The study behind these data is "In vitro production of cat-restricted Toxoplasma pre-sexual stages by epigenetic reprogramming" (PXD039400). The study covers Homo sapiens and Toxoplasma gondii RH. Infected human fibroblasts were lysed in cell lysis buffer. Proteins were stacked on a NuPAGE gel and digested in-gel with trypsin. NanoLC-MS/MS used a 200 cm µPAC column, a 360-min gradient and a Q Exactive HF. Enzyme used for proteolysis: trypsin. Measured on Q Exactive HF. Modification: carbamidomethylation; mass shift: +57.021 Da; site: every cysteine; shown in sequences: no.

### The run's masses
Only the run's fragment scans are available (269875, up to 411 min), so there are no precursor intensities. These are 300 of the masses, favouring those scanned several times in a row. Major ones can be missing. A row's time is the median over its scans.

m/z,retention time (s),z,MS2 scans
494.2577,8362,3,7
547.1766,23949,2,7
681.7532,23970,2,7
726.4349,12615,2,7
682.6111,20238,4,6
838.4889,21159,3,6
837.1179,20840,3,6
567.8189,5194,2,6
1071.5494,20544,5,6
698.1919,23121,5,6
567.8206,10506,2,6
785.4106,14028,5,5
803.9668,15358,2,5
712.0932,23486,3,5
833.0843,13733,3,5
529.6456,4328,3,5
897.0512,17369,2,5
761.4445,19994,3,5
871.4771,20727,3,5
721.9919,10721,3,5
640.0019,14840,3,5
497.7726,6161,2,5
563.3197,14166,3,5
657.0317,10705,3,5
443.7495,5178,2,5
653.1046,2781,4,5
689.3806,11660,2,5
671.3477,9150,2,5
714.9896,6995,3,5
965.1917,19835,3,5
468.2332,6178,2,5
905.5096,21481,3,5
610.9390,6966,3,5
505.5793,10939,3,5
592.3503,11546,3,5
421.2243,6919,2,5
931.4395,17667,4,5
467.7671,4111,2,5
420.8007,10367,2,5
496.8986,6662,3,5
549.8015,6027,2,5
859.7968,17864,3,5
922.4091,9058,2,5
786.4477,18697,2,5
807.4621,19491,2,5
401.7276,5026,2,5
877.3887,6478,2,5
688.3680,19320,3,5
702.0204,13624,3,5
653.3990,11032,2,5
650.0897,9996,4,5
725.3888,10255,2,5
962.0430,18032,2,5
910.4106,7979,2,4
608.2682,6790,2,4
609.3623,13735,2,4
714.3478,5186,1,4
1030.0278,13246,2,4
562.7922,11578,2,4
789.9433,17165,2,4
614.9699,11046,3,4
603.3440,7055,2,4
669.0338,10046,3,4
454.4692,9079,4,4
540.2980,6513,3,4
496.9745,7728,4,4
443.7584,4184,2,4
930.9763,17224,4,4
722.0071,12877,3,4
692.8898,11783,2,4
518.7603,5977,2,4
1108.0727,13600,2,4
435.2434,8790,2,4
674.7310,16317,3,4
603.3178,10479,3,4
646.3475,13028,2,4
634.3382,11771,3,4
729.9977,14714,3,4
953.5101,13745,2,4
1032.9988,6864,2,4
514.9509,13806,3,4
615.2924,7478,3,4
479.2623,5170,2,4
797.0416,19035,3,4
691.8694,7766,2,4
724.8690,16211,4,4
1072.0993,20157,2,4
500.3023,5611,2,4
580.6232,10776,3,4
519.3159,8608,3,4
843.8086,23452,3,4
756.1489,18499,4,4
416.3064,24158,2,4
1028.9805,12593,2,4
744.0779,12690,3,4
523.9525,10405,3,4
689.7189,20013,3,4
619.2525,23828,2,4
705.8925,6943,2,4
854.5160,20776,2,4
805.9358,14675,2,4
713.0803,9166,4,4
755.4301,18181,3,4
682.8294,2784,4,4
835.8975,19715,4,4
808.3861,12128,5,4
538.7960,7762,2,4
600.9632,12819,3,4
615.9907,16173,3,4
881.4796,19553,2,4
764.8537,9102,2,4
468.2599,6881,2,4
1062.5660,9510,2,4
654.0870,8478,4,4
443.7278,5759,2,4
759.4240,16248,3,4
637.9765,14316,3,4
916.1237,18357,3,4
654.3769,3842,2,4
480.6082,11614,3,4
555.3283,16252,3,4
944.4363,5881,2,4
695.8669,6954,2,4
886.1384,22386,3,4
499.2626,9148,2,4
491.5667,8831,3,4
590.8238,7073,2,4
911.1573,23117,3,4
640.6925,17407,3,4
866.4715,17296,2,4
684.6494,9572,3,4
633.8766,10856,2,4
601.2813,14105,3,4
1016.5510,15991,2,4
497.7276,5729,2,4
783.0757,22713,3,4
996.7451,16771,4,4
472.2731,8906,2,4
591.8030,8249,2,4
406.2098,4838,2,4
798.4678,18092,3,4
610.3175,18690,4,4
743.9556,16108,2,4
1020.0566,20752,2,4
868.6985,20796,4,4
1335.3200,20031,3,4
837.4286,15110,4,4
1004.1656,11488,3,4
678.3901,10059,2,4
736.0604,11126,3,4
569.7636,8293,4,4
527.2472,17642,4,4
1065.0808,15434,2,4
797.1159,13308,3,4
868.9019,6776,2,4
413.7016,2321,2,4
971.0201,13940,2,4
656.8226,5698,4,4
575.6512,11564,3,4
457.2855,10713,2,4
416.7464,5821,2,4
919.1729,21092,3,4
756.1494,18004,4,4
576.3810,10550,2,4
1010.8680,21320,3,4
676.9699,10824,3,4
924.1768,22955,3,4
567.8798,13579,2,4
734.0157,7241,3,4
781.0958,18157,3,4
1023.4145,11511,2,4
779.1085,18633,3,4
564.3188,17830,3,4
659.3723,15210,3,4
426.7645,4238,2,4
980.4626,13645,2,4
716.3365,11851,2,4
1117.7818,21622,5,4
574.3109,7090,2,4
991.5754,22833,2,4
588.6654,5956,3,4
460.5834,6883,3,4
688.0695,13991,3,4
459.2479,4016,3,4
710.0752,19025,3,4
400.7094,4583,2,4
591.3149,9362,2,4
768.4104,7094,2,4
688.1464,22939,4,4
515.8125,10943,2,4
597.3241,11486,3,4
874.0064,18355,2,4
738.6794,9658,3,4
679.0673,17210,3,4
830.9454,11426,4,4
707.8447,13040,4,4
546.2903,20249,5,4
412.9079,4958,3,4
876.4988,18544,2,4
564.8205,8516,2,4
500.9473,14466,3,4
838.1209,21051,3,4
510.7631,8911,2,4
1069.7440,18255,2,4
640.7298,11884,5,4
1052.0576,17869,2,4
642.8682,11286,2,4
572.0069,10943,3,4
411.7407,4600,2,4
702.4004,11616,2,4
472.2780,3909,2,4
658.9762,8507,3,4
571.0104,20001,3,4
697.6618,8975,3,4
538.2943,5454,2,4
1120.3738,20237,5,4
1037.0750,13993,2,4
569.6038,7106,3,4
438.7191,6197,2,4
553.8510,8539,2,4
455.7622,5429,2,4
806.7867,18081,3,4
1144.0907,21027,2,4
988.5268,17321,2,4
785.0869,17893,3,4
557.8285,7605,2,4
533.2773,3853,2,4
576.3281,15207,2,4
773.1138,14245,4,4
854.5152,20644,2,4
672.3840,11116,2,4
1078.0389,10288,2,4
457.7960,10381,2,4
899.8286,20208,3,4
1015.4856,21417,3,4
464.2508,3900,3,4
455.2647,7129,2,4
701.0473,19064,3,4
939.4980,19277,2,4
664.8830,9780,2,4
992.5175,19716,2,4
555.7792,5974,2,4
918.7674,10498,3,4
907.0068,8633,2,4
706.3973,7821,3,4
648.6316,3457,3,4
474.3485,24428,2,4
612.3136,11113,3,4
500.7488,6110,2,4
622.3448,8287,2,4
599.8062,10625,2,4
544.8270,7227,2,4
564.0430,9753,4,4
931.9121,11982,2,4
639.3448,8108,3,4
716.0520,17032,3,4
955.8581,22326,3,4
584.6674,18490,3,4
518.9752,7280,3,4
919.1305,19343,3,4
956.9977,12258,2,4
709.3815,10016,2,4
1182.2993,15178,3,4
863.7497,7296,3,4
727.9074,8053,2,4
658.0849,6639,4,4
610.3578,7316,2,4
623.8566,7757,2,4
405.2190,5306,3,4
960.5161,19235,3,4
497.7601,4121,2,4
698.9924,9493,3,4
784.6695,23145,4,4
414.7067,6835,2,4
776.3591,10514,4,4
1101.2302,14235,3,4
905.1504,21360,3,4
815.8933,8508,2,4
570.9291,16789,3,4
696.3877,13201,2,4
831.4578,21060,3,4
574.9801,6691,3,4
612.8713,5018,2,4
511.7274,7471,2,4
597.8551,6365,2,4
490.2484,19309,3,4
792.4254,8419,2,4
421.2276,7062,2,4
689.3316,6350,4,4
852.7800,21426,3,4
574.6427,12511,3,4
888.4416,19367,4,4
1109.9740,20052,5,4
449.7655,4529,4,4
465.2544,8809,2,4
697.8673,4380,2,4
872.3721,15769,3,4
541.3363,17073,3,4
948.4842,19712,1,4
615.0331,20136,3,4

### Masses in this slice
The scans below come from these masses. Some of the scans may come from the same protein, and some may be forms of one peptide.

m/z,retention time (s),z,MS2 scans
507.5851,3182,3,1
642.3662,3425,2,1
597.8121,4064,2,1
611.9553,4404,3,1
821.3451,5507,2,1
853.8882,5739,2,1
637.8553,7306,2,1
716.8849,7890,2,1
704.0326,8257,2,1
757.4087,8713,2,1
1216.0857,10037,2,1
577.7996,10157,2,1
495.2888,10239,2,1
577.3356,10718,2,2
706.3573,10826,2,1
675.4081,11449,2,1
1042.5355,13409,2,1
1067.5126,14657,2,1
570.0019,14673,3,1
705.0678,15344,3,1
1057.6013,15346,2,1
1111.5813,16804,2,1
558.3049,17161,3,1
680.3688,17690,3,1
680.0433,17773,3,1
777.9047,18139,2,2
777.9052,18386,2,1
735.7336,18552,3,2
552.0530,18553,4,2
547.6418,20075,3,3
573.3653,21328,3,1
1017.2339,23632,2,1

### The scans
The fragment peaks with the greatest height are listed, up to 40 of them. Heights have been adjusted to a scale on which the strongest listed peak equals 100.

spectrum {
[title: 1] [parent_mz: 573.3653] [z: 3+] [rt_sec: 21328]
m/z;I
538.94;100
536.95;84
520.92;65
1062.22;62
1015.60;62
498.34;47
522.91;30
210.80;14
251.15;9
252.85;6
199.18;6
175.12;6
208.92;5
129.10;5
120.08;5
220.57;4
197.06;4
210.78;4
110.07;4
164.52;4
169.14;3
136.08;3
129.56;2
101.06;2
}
Candidate: LLLLHLEFLQPLLR
Match confidence: weak
Source protein: CCR4-Not complex component, Not1 domain-containing protein, conserved (BN1205_084550, A0A0F7V4D2, Toxoplasma gondii), if the peptide is right
Interpreted peaks: 1015.60 y8, 498.34 y4, 199.18 a2, 175.12 y1, 120.08 Imm-F, 110.07 Imm-H

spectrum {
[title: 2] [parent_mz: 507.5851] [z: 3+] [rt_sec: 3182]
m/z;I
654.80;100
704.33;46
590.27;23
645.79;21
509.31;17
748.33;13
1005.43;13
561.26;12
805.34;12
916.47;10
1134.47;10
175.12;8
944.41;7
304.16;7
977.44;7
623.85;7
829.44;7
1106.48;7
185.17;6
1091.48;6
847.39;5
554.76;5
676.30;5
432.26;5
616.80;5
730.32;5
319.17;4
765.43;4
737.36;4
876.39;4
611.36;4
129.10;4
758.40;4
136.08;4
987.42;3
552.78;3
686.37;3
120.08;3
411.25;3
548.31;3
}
Candidate: LVEAFREDQEER
Match confidence: very strong
Source protein: CCR4-Not complex component, Not1 domain-containing protein, conserved (BN1205_084550, A0A0F7V4D2, Toxoplasma gondii)
Interpreted peaks: 654.80 y10++, 704.33 y11++, 590.27 y9++, 645.79 y10-H2O++, 561.26 y4, 805.34 y6, 175.12 y1, 944.41 y7-NH3, 304.16 y2, 185.17 a2, 1091.48 y8-NH3, 554.76 y8++, 676.30 y5, 120.08 Imm-F

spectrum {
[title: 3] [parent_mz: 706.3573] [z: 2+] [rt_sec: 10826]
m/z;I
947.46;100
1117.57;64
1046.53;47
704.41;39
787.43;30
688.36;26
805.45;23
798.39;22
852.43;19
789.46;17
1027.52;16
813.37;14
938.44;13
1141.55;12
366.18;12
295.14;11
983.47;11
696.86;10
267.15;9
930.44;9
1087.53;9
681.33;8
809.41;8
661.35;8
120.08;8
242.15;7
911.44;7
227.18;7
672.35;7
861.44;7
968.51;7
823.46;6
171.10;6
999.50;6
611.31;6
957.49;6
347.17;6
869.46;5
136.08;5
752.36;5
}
Candidate: FFAVCVEEAIAR
Match confidence: strong
Source protein: CCR4-Not complex component, Not1 domain-containing protein, conserved (BN1205_084550, A0A0F7V4D2, Toxoplasma gondii)
Interpreted peaks: 947.46 y8, 1117.57 y10, 1046.53 y9, 787.43 y7, 688.36 y6, 366.18 b3, 295.14 b2, 267.15 a2, 930.44 y8-NH3, 120.08 Imm-F

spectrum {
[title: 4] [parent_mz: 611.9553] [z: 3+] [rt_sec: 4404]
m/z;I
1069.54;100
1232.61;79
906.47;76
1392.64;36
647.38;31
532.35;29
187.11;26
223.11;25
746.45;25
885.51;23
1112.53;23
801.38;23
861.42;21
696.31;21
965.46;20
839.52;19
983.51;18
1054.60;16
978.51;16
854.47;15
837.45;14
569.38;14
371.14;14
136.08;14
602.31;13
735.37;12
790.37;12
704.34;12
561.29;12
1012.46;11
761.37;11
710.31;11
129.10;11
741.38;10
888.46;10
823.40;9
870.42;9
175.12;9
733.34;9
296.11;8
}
Candidate: DVQVCYYCVDGSLKK
Match confidence: very strong
Source protein: SAG-related sequence protein SRS48K (TGVEG_441960, V4YIR2, Toxoplasma gondii)
Interpreted peaks: 1069.54 y9, 1232.61 y10, 906.47 y8, 1392.64 y11, 647.38 y6, 532.35 y5, 187.11 a2, 746.45 y7, 801.38 y13-H2O++, 136.08 Imm-Y, 129.10 y1-H2O, 888.46 y8-H2O

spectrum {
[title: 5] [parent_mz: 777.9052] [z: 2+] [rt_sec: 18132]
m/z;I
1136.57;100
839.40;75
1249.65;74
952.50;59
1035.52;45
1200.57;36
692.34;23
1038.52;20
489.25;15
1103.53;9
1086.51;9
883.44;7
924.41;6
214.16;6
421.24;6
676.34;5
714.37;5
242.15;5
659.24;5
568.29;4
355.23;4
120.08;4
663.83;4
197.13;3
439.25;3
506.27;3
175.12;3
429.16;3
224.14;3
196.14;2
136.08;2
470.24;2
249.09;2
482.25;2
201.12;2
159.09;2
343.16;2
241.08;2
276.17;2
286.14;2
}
Candidate: QLITM[Oxidation]IFGEW[Dioxidation]LR
Match confidence: strong
Source protein: CCR4-Not complex component, Not1 domain-containing protein, conserved (BN1205_084550, A0A0F7V4D2, Toxoplasma gondii)
Interpreted peaks: 1136.57 y9-CH4SO, 839.40 y6, 1249.65 y10-CH4SO, 952.50 y7, 1035.52 y8-CH4SO, 1200.57 y9, 692.34 y5, 489.25 y3-NH3, 214.16 a2, 242.15 b2, 355.23 b3, 120.08 Imm-F, 439.25 b4-NH3, 506.27 y3, 175.12 y1, 224.14 b2-H2O, 249.09 internal TM[Oxidation]

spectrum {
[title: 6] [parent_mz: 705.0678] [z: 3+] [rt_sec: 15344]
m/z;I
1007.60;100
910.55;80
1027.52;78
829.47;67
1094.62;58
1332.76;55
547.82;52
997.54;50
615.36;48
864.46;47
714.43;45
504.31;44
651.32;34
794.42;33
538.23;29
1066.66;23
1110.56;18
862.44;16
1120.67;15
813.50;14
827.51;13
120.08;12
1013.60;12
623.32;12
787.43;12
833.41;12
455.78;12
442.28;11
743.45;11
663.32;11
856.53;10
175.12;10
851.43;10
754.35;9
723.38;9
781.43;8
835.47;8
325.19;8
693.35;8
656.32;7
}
Candidate: IAASLPPMPDLPPVVGVAAAAR
Match confidence: strong
Source protein: CCR4-Not complex component, Not1 domain-containing protein, conserved (BN1205_084550, A0A0F7V4D2, Toxoplasma gondii)
Interpreted peaks: 1007.60 y11, 910.55 y10, 829.47 y17++, 1332.76 y14, 615.36 y7, 714.43 y8, 504.31 y11++, 651.32 internal PPMPDL, 538.23 internal PPMPD, 1120.67 y12, 813.50 y9, 455.78 y10++, 175.12 y1, 781.43 b8, 325.19 b4-H2O

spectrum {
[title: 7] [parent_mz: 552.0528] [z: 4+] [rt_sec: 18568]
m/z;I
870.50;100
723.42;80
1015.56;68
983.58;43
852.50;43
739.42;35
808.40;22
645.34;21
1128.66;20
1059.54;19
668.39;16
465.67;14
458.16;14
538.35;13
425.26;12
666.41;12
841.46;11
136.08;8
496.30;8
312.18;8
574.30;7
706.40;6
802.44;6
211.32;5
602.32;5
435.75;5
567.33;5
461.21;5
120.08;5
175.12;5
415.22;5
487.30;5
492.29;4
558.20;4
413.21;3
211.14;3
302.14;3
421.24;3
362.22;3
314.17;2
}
Candidate: YPPHELALTAELFGQLIHR
Match confidence: very strong
Source protein: CCR4-Not complex component, Not1 domain-containing protein, conserved (BN1205_084550, A0A0F7V4D2, Toxoplasma gondii)
Interpreted peaks: 870.50 y7, 723.42 y6, 983.58 y8, 808.40 b7, 645.34 internal PPHELA, 538.35 y4, 425.26 y3, 666.41 y5, 136.08 Imm-Y, 312.18 y2, 574.30 internal PPHEL, 706.40 y6-NH3, 435.75 y7++, 461.21 internal PPHE, 120.08 Imm-F, 175.12 y1, 415.22 internal LTAE, 492.29 y8++, 302.14 internal TAE, 362.22 y6++, 314.17 internal ELA

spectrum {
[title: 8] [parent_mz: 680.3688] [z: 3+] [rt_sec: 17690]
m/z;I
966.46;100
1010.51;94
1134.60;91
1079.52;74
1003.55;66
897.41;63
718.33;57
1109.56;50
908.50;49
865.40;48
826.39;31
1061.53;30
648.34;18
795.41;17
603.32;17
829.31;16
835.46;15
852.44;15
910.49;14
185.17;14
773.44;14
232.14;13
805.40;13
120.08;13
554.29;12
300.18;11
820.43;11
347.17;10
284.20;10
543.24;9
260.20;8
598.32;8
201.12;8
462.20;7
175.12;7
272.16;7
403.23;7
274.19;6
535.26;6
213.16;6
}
Candidate: LVSLAAFDLVLANHLDN[Deamidated]GR
Match confidence: very strong
Source protein: CCR4-Not complex component, Not1 domain-containing protein, conserved (BN1205_084550, A0A0F7V4D2, Toxoplasma gondii)
Interpreted peaks: 1010.51 y9, 897.41 y8, 1109.56 y10, 826.39 y7, 603.32 y11-NH3++, 185.17 a2, 232.14 y2, 805.40 y15-NH3++, 120.08 Imm-F, 347.17 y3, 284.20 internal VLA, 462.20 y4, 175.12 y1, 272.16 internal SLA, 213.16 b2

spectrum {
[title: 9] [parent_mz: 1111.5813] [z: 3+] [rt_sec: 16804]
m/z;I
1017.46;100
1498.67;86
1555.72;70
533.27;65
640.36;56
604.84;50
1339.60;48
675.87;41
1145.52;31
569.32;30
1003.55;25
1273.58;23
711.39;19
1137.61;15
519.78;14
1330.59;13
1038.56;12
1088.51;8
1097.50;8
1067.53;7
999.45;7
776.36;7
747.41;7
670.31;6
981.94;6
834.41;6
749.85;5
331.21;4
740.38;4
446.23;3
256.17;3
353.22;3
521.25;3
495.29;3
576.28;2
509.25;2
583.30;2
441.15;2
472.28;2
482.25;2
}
Candidate: LPGGASGLSLNAVAAAAALGLGPAGGAGAPGSGADPSSSR selected as M+2
Match confidence: strong
Source protein: CCR4-Not complex component, Not1 domain-containing protein, conserved (BN1205_084550, A0A0F7V4D2, Toxoplasma gondii)
Interpreted peaks: 1017.46 y11, 1498.67 y18, 1555.72 y19, 533.27 y5, 1145.52 y13, 1273.58 y15, 1137.61 b13, 1330.59 y16, 1038.56 b12, 1088.51 y12, 999.45 y11-H2O, 776.36 y8, 749.85 y18++, 740.38 b9, 256.17 internal AAL

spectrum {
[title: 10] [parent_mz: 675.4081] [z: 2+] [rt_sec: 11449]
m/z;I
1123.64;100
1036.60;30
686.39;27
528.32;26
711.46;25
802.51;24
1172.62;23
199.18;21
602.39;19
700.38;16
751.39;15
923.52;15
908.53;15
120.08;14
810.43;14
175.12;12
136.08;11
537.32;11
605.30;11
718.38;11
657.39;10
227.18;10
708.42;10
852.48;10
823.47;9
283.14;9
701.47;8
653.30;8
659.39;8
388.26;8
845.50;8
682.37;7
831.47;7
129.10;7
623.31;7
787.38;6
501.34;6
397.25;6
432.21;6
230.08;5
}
Candidate: ILSSFTVTLLQK
Match confidence: very strong
Source protein: CCR4-Not complex component, Not1 domain-containing protein, conserved (BN1205_084550, A0A0F7V4D2, Toxoplasma gondii)
Interpreted peaks: 1123.64 y10, 1036.60 y9, 802.51 y7, 199.18 a2, 602.39 y5, 120.08 Imm-F, 227.18 b2, 388.26 y3, 831.47 b8-H2O, 129.10 y1-H2O, 501.34 y4

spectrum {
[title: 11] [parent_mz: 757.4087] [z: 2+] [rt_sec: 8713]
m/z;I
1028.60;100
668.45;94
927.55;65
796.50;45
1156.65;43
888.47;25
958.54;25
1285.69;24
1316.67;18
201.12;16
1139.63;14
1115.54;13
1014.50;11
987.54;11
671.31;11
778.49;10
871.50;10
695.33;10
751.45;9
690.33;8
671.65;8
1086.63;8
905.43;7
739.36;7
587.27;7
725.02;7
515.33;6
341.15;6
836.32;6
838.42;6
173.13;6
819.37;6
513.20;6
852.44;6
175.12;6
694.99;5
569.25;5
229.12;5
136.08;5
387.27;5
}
Candidate: DIEQTMQPALLVR
Match confidence: very strong
Source protein: CCR4-Not complex component, Not1 domain-containing protein, conserved (BN1205_084550, A0A0F7V4D2, Toxoplasma gondii)
Interpreted peaks: 1028.60 y9, 668.45 y6, 927.55 y8, 796.50 y7, 1156.65 y10, 1285.69 y11, 201.12 a2, 1139.63 y10-NH3, 587.27 b5, 175.12 y1, 229.12 b2, 387.27 y3

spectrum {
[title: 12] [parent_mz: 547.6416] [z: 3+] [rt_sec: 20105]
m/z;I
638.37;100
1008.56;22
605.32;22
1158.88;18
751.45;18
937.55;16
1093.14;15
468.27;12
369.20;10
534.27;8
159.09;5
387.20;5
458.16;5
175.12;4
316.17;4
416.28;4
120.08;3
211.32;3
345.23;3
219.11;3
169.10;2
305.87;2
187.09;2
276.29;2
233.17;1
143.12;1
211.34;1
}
Candidate: VPAFAFAWLGLVGHR
Match confidence: very strong
Source protein: CCR4-Not complex component, Not1 domain-containing protein, conserved (BN1205_084550, A0A0F7V4D2, Toxoplasma gondii)
Interpreted peaks: 638.37 y6, 1008.56 y9, 751.45 y7, 468.27 y4, 369.20 y3, 534.27 internal PAFAF, 159.09 Imm-W, 387.20 internal PAFA, 175.12 y1, 316.17 internal PAF, 120.08 Imm-F, 219.11 internal AF, 169.10 internal PA

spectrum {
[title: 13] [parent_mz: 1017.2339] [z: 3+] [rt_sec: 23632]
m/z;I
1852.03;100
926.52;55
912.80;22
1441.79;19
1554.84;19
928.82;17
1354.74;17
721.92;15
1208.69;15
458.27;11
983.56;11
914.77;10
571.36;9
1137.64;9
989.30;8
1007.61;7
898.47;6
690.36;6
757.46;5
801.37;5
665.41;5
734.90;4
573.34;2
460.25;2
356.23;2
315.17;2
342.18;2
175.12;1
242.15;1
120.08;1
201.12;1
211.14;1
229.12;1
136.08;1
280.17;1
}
Candidate: AVLGGGVSESQVLPSLLSFAEHLALLSPTR selected as M+1
Match confidence: strong
Source protein: CCR4-Not complex component, Not1 domain-containing protein, conserved (BN1205_084550, A0A0F7V4D2, Toxoplasma gondii)
Interpreted peaks: 1852.03 y17, 926.52 y17++, 1441.79 y13, 1554.84 y14, 1354.74 y12, 1007.61 y9, 757.46 y7, 573.34 y5, 460.25 y4, 315.17 internal SQV, 175.12 y1, 120.08 Imm-F, 201.12 internal SL, 211.14 internal LP

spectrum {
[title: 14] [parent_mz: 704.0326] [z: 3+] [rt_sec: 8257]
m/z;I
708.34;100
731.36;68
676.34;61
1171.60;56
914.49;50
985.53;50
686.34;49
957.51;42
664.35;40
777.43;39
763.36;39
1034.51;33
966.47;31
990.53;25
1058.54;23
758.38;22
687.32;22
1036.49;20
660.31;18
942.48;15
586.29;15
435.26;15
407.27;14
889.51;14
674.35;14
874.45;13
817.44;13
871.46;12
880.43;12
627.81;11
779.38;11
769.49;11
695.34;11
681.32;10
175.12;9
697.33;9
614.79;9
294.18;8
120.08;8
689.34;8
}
Candidate: EPILLQPM[Oxidation]GEAHLSTVMAR selected as M+1
Match confidence: strong
Source protein: CCR4-Not complex component, Not1 domain-containing protein, conserved (BN1205_084550, A0A0F7V4D2, Toxoplasma gondii)
Interpreted peaks: 708.34 y13++, 676.34 y13-CH4SO++, 1171.60 y11, 914.49 y8, 985.53 y9, 664.35 y6, 777.43 y7, 763.36 y14-H2O++, 990.53 y18++, 758.38 b14-NH3++, 586.29 y11++, 435.26 b4-H2O, 175.12 y1

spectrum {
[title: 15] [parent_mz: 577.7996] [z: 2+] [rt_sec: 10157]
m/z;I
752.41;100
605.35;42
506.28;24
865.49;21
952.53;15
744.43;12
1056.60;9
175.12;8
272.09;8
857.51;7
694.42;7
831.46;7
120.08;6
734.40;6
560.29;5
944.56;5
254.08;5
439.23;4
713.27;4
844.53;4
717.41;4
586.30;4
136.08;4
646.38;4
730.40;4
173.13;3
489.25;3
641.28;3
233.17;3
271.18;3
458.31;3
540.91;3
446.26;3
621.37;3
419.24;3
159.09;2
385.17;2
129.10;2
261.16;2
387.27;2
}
Candidate: DSSLFVSMIR
Match confidence: very strong
Source protein: CCR4-Not complex component, Not1 domain-containing protein, conserved (BN1205_084550, A0A0F7V4D2, Toxoplasma gondii)
Interpreted peaks: 752.41 y6, 605.35 y5, 506.28 y4, 865.49 y7, 952.53 y8, 175.12 y1, 272.09 b3-H2O, 120.08 Imm-F, 734.40 y6-H2O, 489.25 y4-NH3, 233.17 internal LF-CO, 271.18 y2-NH3, 419.24 y3, 385.17 b4-H2O, 261.16 internal LF

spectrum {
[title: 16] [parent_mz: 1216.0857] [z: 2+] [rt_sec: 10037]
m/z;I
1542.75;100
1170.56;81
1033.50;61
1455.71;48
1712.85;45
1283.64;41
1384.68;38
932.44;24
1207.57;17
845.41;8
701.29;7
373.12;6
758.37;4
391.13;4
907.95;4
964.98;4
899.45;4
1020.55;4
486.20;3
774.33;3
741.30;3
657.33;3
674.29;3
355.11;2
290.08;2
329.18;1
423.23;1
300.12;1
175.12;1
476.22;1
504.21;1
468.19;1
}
Candidate: ECTLNTGLSATLHTSSTSFTFR
Match confidence: very strong
Source protein: SAG-related sequence protein SRS48K (TGVEG_441960, V4YIR2, Toxoplasma gondii)
Interpreted peaks: 1542.75 y14, 1170.56 y10, 1033.50 y9, 1455.71 y13, 1712.85 y16, 1283.64 y11, 1384.68 y12, 932.44 y8, 1207.57 p-NH3++, 845.41 y7, 701.29 b6-H2O, 373.12 b3-H2O, 758.37 y6, 391.13 b3, 486.20 b4-H2O, 657.33 y5, 290.08 b2, 329.18 internal TLN, 423.23 y3, 175.12 y1, 504.21 b4

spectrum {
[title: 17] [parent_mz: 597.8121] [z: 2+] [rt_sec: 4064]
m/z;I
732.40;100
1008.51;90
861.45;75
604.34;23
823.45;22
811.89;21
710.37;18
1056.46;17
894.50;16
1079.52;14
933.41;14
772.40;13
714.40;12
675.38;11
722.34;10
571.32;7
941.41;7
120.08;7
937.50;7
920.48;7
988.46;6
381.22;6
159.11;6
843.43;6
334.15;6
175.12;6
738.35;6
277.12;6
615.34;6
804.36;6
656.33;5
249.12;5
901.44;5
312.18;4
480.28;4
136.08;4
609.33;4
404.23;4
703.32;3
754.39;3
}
Candidate: SVFEGASLAASR
Match confidence: very strong
Source protein: CCR4-Not complex component, Not1 domain-containing protein, conserved (BN1205_084550, A0A0F7V4D2, Toxoplasma gondii)
Interpreted peaks: 732.40 y8, 1008.51 y10, 861.45 y9, 604.34 y6, 675.38 y7, 120.08 Imm-F, 159.11 a2, 843.43 y9-H2O, 175.12 y1, 277.12 internal FE, 249.12 internal FE-CO, 404.23 y4
Probable second peptide in the scan: LGQALTEVYAK [z=2] - 381.22 y3, 480.28 y4, 609.33 y5, 710.37 y6, 894.50 y8

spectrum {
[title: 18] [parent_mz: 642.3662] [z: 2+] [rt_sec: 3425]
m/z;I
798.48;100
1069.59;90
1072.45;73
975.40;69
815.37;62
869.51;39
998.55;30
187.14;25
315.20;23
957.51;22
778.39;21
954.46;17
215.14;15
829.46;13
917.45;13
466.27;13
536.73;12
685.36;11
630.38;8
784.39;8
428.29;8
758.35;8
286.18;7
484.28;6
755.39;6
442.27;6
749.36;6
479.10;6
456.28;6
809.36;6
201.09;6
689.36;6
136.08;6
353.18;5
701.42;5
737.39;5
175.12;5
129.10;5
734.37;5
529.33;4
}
Candidate: TLAEAPATTLPAK
Match confidence: very strong
Source protein: CCR4-Not complex component, Not1 domain-containing protein, conserved (BN1205_084550, A0A0F7V4D2, Toxoplasma gondii)
Interpreted peaks: 798.48 y8, 1069.59 y11, 869.51 y9, 998.55 y10, 187.14 a2, 315.20 y3, 215.14 b2, 630.38 y6, 428.29 y4, 286.18 b3, 484.28 internal PATTL, 755.39 b8, 201.09 internal AE, 701.42 y7, 737.39 b8-H2O, 129.10 y1-H2O, 529.33 y5
Probable second peptide in the scan: GGVPCGSFYEGR [z=2] - 175.12 y1, 758.35 y6, 815.37 y7, 975.40 y8, 1072.45 y9

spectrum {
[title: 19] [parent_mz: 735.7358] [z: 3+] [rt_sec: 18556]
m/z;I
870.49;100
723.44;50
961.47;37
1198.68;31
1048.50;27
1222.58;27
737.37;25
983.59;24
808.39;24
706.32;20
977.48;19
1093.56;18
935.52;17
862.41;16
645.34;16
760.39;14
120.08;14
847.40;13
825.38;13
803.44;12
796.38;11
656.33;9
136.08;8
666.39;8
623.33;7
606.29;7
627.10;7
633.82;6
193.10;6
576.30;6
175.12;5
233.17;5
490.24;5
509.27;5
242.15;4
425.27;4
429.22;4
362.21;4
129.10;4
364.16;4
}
Same neutral mass as scan 7, at another charge and at about the same time. Shared peaks include scan 7's b7, y1, y3, y5, y6, y7 and y8.
Candidate: YPPHELALTAELFGQLIHR
Match confidence: very strong
Source protein: CCR4-Not complex component, Not1 domain-containing protein, conserved (BN1205_084550, A0A0F7V4D2, Toxoplasma gondii)
Interpreted peaks: 870.49 y7, 723.44 y6, 737.37 b6, 983.59 y8, 808.39 b7, 1093.56 b10, 645.34 internal PPHELA, 120.08 Imm-F, 136.08 Imm-Y, 666.39 y5, 175.12 y1, 242.15 internal QL, 425.27 y3

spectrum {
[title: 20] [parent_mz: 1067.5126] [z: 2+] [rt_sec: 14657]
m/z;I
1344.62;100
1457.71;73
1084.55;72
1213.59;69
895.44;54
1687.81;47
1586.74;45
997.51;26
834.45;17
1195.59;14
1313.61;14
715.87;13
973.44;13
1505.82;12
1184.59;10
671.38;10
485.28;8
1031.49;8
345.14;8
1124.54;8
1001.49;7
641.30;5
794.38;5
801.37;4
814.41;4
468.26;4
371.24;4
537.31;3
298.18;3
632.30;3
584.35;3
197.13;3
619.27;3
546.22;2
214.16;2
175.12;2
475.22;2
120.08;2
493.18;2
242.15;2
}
Candidate: LTTMTELMESYYSVNPVR
Match confidence: very strong
Source protein: CCR4-Not complex component, Not1 domain-containing protein, conserved (BN1205_084550, A0A0F7V4D2, Toxoplasma gondii)
Interpreted peaks: 1344.62 y11, 1457.71 y12, 1084.55 y9, 1213.59 y10, 1687.81 y14, 1586.74 y13, 997.51 y8, 834.45 y7, 1195.59 y10-H2O, 671.38 y6, 485.28 y4, 468.26 y4-NH3, 371.24 y3, 298.18 b3-H2O, 584.35 y5, 197.13 b2-H2O, 175.12 y1, 475.22 internal MTEL

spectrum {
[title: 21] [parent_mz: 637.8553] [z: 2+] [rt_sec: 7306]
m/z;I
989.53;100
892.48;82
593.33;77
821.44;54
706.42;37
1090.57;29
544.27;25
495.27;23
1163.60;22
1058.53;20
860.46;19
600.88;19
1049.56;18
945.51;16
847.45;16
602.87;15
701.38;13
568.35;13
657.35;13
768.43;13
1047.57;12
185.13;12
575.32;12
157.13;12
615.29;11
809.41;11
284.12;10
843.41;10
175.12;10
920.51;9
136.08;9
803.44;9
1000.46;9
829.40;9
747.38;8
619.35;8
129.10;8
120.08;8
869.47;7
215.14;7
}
Candidate: AITPADLPTTFK
Match confidence: very strong
Source protein: CCR4-Not complex component, Not1 domain-containing protein, conserved (BN1205_084550, A0A0F7V4D2, Toxoplasma gondii)
Interpreted peaks: 989.53 y9, 892.48 y8, 593.33 y5, 821.44 y7, 706.42 y6, 1090.57 y10, 495.27 y9++, 185.13 b2, 575.32 y5-H2O, 157.13 a2, 284.12 internal PAD, 803.44 y7-H2O, 129.10 y1-H2O, 120.08 Imm-F, 215.14 internal IT

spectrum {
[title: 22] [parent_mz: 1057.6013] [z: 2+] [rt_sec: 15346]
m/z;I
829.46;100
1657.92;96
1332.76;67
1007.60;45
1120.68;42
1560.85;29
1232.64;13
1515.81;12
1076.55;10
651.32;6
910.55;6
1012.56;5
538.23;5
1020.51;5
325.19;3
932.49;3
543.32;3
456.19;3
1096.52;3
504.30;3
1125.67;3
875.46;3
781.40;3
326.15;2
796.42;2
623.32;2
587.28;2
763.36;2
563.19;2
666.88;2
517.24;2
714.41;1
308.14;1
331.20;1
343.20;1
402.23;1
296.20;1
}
Candidate: IAASLPPMPDLPPVVGVAAAAR selected as M+1
Match confidence: strong
Source protein: CCR4-Not complex component, Not1 domain-containing protein, conserved (BN1205_084550, A0A0F7V4D2, Toxoplasma gondii)
Interpreted peaks: 829.46 y17++, 1657.92 y17, 1332.76 y14, 1007.60 y11, 1120.68 y12, 1560.85 y16, 651.32 internal PPMPDL, 910.55 y10, 538.23 internal PPMPD, 325.19 b4-H2O, 504.30 y11++, 326.15 internal PPM, 666.88 y14++, 343.20 b4, 296.20 internal PVV

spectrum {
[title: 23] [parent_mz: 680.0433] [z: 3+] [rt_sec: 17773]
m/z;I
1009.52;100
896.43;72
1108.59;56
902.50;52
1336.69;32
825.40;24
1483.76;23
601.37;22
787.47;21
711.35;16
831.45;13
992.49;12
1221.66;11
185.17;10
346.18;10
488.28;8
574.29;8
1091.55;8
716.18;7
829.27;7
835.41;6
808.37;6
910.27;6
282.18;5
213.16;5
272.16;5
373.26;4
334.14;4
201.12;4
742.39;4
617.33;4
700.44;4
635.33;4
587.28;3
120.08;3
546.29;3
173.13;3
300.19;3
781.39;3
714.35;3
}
Compared with scan 8, this peptide measures about 0.98 Da lighter. The peaks in common include scan 8's b2. Moved by the same mass: that scan's y3 to 346.18, y8 to 896.43, y9 to 1009.52, y10 to 1108.59.
Candidate: LVSLAAFDLVLANHLDNGR
Match confidence: very strong
Source protein: CCR4-Not complex component, Not1 domain-containing protein, conserved (BN1205_084550, A0A0F7V4D2, Toxoplasma gondii)
Interpreted peaks: 1009.52 y9, 896.43 y8, 1108.59 y10, 1336.69 y12, 825.40 y7, 1483.76 y13, 711.35 y6, 992.49 y9-NH3, 1221.66 y11, 185.17 a2, 346.18 y3, 574.29 y5, 1091.55 y10-NH3, 808.37 y7-NH3, 282.18 b3-H2O, 213.16 b2, 272.16 internal SLA, 334.14 internal AFD, 201.12 internal SL, 742.39 y13++, 120.08 Imm-F, 173.13 internal SL-CO, 300.19 b3

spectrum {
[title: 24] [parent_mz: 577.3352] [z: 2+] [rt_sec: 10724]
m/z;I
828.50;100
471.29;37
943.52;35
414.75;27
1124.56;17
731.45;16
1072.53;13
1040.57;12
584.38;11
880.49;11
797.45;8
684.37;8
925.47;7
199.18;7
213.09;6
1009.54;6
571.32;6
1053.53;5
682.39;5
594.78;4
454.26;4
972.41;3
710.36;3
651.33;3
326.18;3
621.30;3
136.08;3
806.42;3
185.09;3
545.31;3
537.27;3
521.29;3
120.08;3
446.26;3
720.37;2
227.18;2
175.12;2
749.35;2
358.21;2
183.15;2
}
Candidate: LPDPFLPNLK
Match confidence: very strong
Source protein: CCR4-Not complex component, Not1 domain-containing protein, conserved (BN1205_084550, A0A0F7V4D2, Toxoplasma gondii)
Interpreted peaks: 828.50 y7, 471.29 y4, 943.52 y8, 414.75 y7++, 731.45 y6, 1040.57 y9, 584.38 y5, 213.09 internal PD, 682.39 internal PFLPNL, 454.26 y4-NH3, 185.09 internal PD-CO, 120.08 Imm-F, 358.21 internal PFL, 183.15 a2

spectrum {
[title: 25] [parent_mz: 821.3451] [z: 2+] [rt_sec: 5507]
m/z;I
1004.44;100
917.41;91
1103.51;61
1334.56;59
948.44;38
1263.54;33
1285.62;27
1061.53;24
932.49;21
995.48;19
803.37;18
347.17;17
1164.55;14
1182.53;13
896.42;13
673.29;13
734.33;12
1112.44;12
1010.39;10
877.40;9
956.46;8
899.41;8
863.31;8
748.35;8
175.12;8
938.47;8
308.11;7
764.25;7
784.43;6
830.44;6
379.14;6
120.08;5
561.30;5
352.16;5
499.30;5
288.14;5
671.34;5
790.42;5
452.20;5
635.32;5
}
Candidate: FCACVSPFGGPN[Deamidated]GDR
Match confidence: strong
Source protein: CCR4-Not complex component, Not1 domain-containing protein, conserved (BN1205_084550, A0A0F7V4D2, Toxoplasma gondii)
Interpreted peaks: 1004.44 y10, 917.41 y9, 1103.51 y11, 1334.56 y13, 1263.54 y12, 347.17 y3, 673.29 y7, 899.41 y9-H2O, 175.12 y1, 308.11 b2, 379.14 b3, 120.08 Imm-F

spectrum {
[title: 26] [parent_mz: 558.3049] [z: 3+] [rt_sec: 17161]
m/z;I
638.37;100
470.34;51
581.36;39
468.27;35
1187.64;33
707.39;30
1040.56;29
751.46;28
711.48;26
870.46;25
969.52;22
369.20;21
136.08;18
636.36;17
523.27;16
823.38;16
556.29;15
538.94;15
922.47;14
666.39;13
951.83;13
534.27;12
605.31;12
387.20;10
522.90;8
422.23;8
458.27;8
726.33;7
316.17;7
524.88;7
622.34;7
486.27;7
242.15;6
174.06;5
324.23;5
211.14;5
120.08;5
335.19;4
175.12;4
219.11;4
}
Compared with scan 12, this peptide measures about 31.99 Da heavier. The peaks in common include scan 12's y1, y3, y4, y6 and y7. Shifted by that mass: scan 12's y9 to 1040.56.
Candidate: VPAFAFAW[Dioxidation]LGLVGHR
Match confidence: strong
Source protein: CCR4-Not complex component, Not1 domain-containing protein, conserved (BN1205_084550, A0A0F7V4D2, Toxoplasma gondii)
Interpreted peaks: 638.37 y6, 468.27 y4, 1187.64 y10, 1040.56 y9, 751.46 y7, 969.52 y8, 369.20 y3, 534.27 internal PAFAF, 605.31 internal PAFAFA, 387.20 internal PAFA, 316.17 internal PAF, 486.27 b5, 120.08 Imm-F, 175.12 y1, 219.11 internal AF

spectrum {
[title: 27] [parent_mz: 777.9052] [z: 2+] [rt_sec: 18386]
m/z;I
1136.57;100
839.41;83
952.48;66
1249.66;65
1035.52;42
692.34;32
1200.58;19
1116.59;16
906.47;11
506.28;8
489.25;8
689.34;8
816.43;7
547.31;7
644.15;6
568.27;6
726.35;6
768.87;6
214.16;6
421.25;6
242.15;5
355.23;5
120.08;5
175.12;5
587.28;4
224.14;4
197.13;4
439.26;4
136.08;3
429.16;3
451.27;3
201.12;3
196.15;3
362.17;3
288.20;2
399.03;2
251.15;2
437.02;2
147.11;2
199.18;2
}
The same precursor as scan 5, but 4 min later. Shared peaks include that scan's b2, b3, y1, y3, y5, y6, y7 and y9.
Candidate: QLITM[Oxidation]IFGEW[Dioxidation]LR
Match confidence: strong
Source protein: CCR4-Not complex component, Not1 domain-containing protein, conserved (BN1205_084550, A0A0F7V4D2, Toxoplasma gondii)
Interpreted peaks: 1136.57 y9-CH4SO, 839.41 y6, 952.48 y7, 692.34 y5, 1200.58 y9, 506.28 y3, 489.25 y3-NH3, 214.16 a2, 242.15 b2, 355.23 b3, 120.08 Imm-F, 175.12 y1, 224.14 b2-H2O, 439.26 b4-NH3, 362.17 internal ITM[Oxidation], 288.20 y2

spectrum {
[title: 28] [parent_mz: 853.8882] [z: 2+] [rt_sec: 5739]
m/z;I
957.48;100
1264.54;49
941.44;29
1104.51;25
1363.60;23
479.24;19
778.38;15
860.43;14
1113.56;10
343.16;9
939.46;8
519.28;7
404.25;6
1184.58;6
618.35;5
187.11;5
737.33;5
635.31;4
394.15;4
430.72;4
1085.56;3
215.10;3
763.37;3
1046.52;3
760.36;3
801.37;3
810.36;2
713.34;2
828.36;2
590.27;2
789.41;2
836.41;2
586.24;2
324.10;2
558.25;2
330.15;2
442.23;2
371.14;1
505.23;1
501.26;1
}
Candidate: DVQVCYYCVDGSLK selected as M+1
Match confidence: very strong
Source protein: SAG-related sequence protein SRS48K (TGVEG_441960, V4YIR2, Toxoplasma gondii)
Interpreted peaks: 1264.54 y10, 941.44 y8, 1104.51 y9, 1363.60 y11, 778.38 y7, 343.16 b3, 519.28 y5, 404.25 y4, 618.35 y6, 187.11 a2, 737.33 y12-H2O++, 215.10 b2, 760.36 y7-H2O, 324.10 internal CY, 442.23 b4

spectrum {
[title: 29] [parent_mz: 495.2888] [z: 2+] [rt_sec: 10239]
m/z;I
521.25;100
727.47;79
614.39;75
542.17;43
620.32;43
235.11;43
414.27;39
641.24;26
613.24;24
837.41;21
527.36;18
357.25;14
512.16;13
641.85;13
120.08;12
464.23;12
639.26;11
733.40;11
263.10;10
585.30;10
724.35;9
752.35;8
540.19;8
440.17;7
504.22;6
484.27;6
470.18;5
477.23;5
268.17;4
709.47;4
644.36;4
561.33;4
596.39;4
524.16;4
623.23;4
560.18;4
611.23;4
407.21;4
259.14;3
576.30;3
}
Candidate: DFLSIGPLK
Match confidence: very strong
Source protein: CCR4-Not complex component, Not1 domain-containing protein, conserved (BN1205_084550, A0A0F7V4D2, Toxoplasma gondii)
Interpreted peaks: 727.47 y7, 614.39 y6, 235.11 a2, 414.27 y4, 527.36 y5, 357.25 y3, 120.08 Imm-F, 263.10 b2, 268.17 internal IGP, 709.47 y7-H2O, 576.30 b5

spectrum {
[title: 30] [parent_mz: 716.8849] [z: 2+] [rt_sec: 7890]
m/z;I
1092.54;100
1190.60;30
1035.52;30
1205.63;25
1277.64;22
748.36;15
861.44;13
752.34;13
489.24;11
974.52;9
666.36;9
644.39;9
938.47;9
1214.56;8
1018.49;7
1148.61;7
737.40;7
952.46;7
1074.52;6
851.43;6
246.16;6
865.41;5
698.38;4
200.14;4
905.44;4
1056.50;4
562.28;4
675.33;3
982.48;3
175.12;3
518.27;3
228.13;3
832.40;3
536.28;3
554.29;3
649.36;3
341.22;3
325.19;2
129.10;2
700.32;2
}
Candidate: NLIGPSNASSFLGR
Match confidence: very strong
Source protein: CCR4-Not complex component, Not1 domain-containing protein, conserved (BN1205_084550, A0A0F7V4D2, Toxoplasma gondii)
Interpreted peaks: 1092.54 y11, 1035.52 y10, 1205.63 y12, 666.36 y6, 938.47 y9, 1018.49 y10-NH3, 737.40 y7, 851.43 y8, 200.14 a2, 175.12 y1, 518.27 y10++, 228.13 b2, 341.22 b3

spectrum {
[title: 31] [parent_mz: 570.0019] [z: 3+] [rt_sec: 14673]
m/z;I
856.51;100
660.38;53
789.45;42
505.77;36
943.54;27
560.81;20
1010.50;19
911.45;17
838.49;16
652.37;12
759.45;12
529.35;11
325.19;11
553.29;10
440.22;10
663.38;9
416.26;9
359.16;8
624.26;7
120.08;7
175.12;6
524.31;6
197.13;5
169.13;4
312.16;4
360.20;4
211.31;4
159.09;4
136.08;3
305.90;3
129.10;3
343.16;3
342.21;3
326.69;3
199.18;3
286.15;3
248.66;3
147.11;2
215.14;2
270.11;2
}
Candidate: LVDPVQISPVMILQR
Match confidence: very strong
Source protein: CCR4-Not complex component, Not1 domain-containing protein, conserved (BN1205_084550, A0A0F7V4D2, Toxoplasma gondii)
Interpreted peaks: 856.51 y7, 660.38 y5, 789.45 y14-NH3++, 943.54 y8, 652.37 b6, 759.45 y6, 529.35 y4, 325.19 internal PVQ, 440.22 internal DPVQ, 416.26 y3, 175.12 y1, 524.31 b5, 197.13 internal PV, 169.13 internal PV-CO, 312.16 internal VDP, 286.15 y2-NH3

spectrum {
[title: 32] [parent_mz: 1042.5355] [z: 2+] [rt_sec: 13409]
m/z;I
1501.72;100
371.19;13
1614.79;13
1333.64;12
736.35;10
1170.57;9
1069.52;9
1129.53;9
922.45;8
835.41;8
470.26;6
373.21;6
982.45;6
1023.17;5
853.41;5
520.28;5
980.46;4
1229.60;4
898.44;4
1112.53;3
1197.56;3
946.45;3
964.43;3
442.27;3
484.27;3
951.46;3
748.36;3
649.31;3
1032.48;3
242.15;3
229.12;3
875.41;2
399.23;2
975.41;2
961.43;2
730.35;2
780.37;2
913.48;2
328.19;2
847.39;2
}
Candidate: AAVEVLPAYTFSVSEFPEK
Match confidence: very strong
Source protein: SAG-related sequence protein SRS48K (TGVEG_441960, V4YIR2, Toxoplasma gondii)
Interpreted peaks: 1501.72 y13, 371.19 b4, 1614.79 y14, 1333.64 y11, 736.35 y6, 1170.57 y10, 1069.52 y9, 922.45 y8, 835.41 y7, 470.26 b5, 373.21 y3, 520.28 y4, 442.27 a5, 242.15 b3, 229.12 internal VE, 399.23 internal AVEV, 328.19 internal VEV

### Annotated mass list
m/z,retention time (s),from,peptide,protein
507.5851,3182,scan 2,LVEAFREDQEER,"CCR4-Not complex component, Not1 domain-containing protein, conserved (A0A0F7V4D2)"
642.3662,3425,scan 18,TLAEAPATTLPAK,"CCR4-Not complex component, Not1 domain-containing protein, conserved (A0A0F7V4D2)"
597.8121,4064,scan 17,SVFEGASLAASR,"CCR4-Not complex component, Not1 domain-containing protein, conserved (A0A0F7V4D2)"
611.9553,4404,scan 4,DVQVCYYCVDGSLKK,SAG-related sequence protein SRS48K (V4YIR2)
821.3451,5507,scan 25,FCACVSPFGGPN[Deamidated]GDR,"CCR4-Not complex component, Not1 domain-containing protein, conserved (A0A0F7V4D2)"
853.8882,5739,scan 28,DVQVCYYCVDGSLK selected as M+1,SAG-related sequence protein SRS48K (V4YIR2)
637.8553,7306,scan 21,AITPADLPTTFK,"CCR4-Not complex component, Not1 domain-containing protein, conserved (A0A0F7V4D2)"
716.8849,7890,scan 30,NLIGPSNASSFLGR,"CCR4-Not complex component, Not1 domain-containing protein, conserved (A0A0F7V4D2)"
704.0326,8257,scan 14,EPILLQPM[Oxidation]GEAHLSTVMAR selected as M+1,"CCR4-Not complex component, Not1 domain-containing protein, conserved (A0A0F7V4D2)"
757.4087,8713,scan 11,DIEQTMQPALLVR,"CCR4-Not complex component, Not1 domain-containing protein, conserved (A0A0F7V4D2)"
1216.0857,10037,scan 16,ECTLNTGLSATLHTSSTSFTFR,SAG-related sequence protein SRS48K (V4YIR2)
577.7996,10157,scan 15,DSSLFVSMIR,"CCR4-Not complex component, Not1 domain-containing protein, conserved (A0A0F7V4D2)"
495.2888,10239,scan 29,DFLSIGPLK,"CCR4-Not complex component, Not1 domain-containing protein, conserved (A0A0F7V4D2)"
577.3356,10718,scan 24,LPDPFLPNLK,"CCR4-Not complex component, Not1 domain-containing protein, conserved (A0A0F7V4D2)"
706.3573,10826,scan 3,FFAVCVEEAIAR,"CCR4-Not complex component, Not1 domain-containing protein, conserved (A0A0F7V4D2)"
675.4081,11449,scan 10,ILSSFTVTLLQK,"CCR4-Not complex component, Not1 domain-containing protein, conserved (A0A0F7V4D2)"
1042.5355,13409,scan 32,AAVEVLPAYTFSVSEFPEK,SAG-related sequence protein SRS48K (V4YIR2)
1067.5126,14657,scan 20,LTTMTELMESYYSVNPVR,"CCR4-Not complex component, Not1 domain-containing protein, conserved (A0A0F7V4D2)"
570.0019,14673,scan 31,LVDPVQISPVMILQR,"CCR4-Not complex component, Not1 domain-containing protein, conserved (A0A0F7V4D2)"
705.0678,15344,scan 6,IAASLPPMPDLPPVVGVAAAAR,"CCR4-Not complex component, Not1 domain-containing protein, conserved (A0A0F7V4D2)"
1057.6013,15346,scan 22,IAASLPPMPDLPPVVGVAAAAR selected as M+1,"CCR4-Not complex component, Not1 domain-containing protein, conserved (A0A0F7V4D2)"
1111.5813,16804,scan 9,LPGGASGLSLNAVAAAAALGLGPAGGAGAPGSGADPSSSR selected as M+2,"CCR4-Not complex component, Not1 domain-containing protein, conserved (A0A0F7V4D2)"
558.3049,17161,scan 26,VPAFAFAW[Dioxidation]LGLVGHR,"CCR4-Not complex component, Not1 domain-containing protein, conserved (A0A0F7V4D2)"
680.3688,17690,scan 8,LVSLAAFDLVLANHLDN[Deamidated]GR,"CCR4-Not complex component, Not1 domain-containing protein, conserved (A0A0F7V4D2)"
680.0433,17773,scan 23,LVSLAAFDLVLANHLDNGR,"CCR4-Not complex component, Not1 domain-containing protein, conserved (A0A0F7V4D2)"
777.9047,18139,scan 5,QLITM[Oxidation]IFGEW[Dioxidation]LR,"CCR4-Not complex component, Not1 domain-containing protein, conserved (A0A0F7V4D2)"
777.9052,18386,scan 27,QLITM[Oxidation]IFGEW[Dioxidation]LR,"CCR4-Not complex component, Not1 domain-containing protein, conserved (A0A0F7V4D2)"
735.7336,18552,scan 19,YPPHELALTAELFGQLIHR,"CCR4-Not complex component, Not1 domain-containing protein, conserved (A0A0F7V4D2)"
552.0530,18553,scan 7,YPPHELALTAELFGQLIHR,"CCR4-Not complex component, Not1 domain-containing protein, conserved (A0A0F7V4D2)"
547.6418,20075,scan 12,VPAFAFAWLGLVGHR,"CCR4-Not complex component, Not1 domain-containing protein, conserved (A0A0F7V4D2)"
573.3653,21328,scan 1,LLLLHLEFLQPLLR (uncertain),"CCR4-Not complex component, Not1 domain-containing protein, conserved (A0A0F7V4D2), if the peptide is right"
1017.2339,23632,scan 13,AVLGGGVSESQVLPSLLSFAEHLALLSPTR selected as M+1,"CCR4-Not complex component, Not1 domain-containing protein, conserved (A0A0F7V4D2)"

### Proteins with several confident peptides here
- Scans 2, 3, 5, 6, 7, 8, 9, 10, 11, 12, 13, 14, 15, 17, 18, 19, 20, 21, 22, 23, 24, 25, 26, 27, 29, 30 and 31: 22 peptides of CCR4-Not complex component, Not1 domain-containing protein, conserved (BN1205_084550, A0A0F7V4D2, Toxoplasma gondii). These scans cover residues 201-210, 222-240, 332-353, 812-851, 1254-1266, 1311-1319, 1415-1428, 1516-1534, 1629-1640, 1708-1726, 1746-1770, 1789-1800, 1808-1825, 1841-1867, 1918-1929, 2113-2127, 2191-2235, 2329-2338 and 2351-2362 of its 2581 residues. Scan 1 may belong here too.
- Scans 4, 16, 28 and 32: 4 peptides of SAG-related sequence protein SRS48K (TGVEG_441960, V4YIR2, Toxoplasma gondii). These scans cover residues 195-216 and 286-319 of its 375 residues.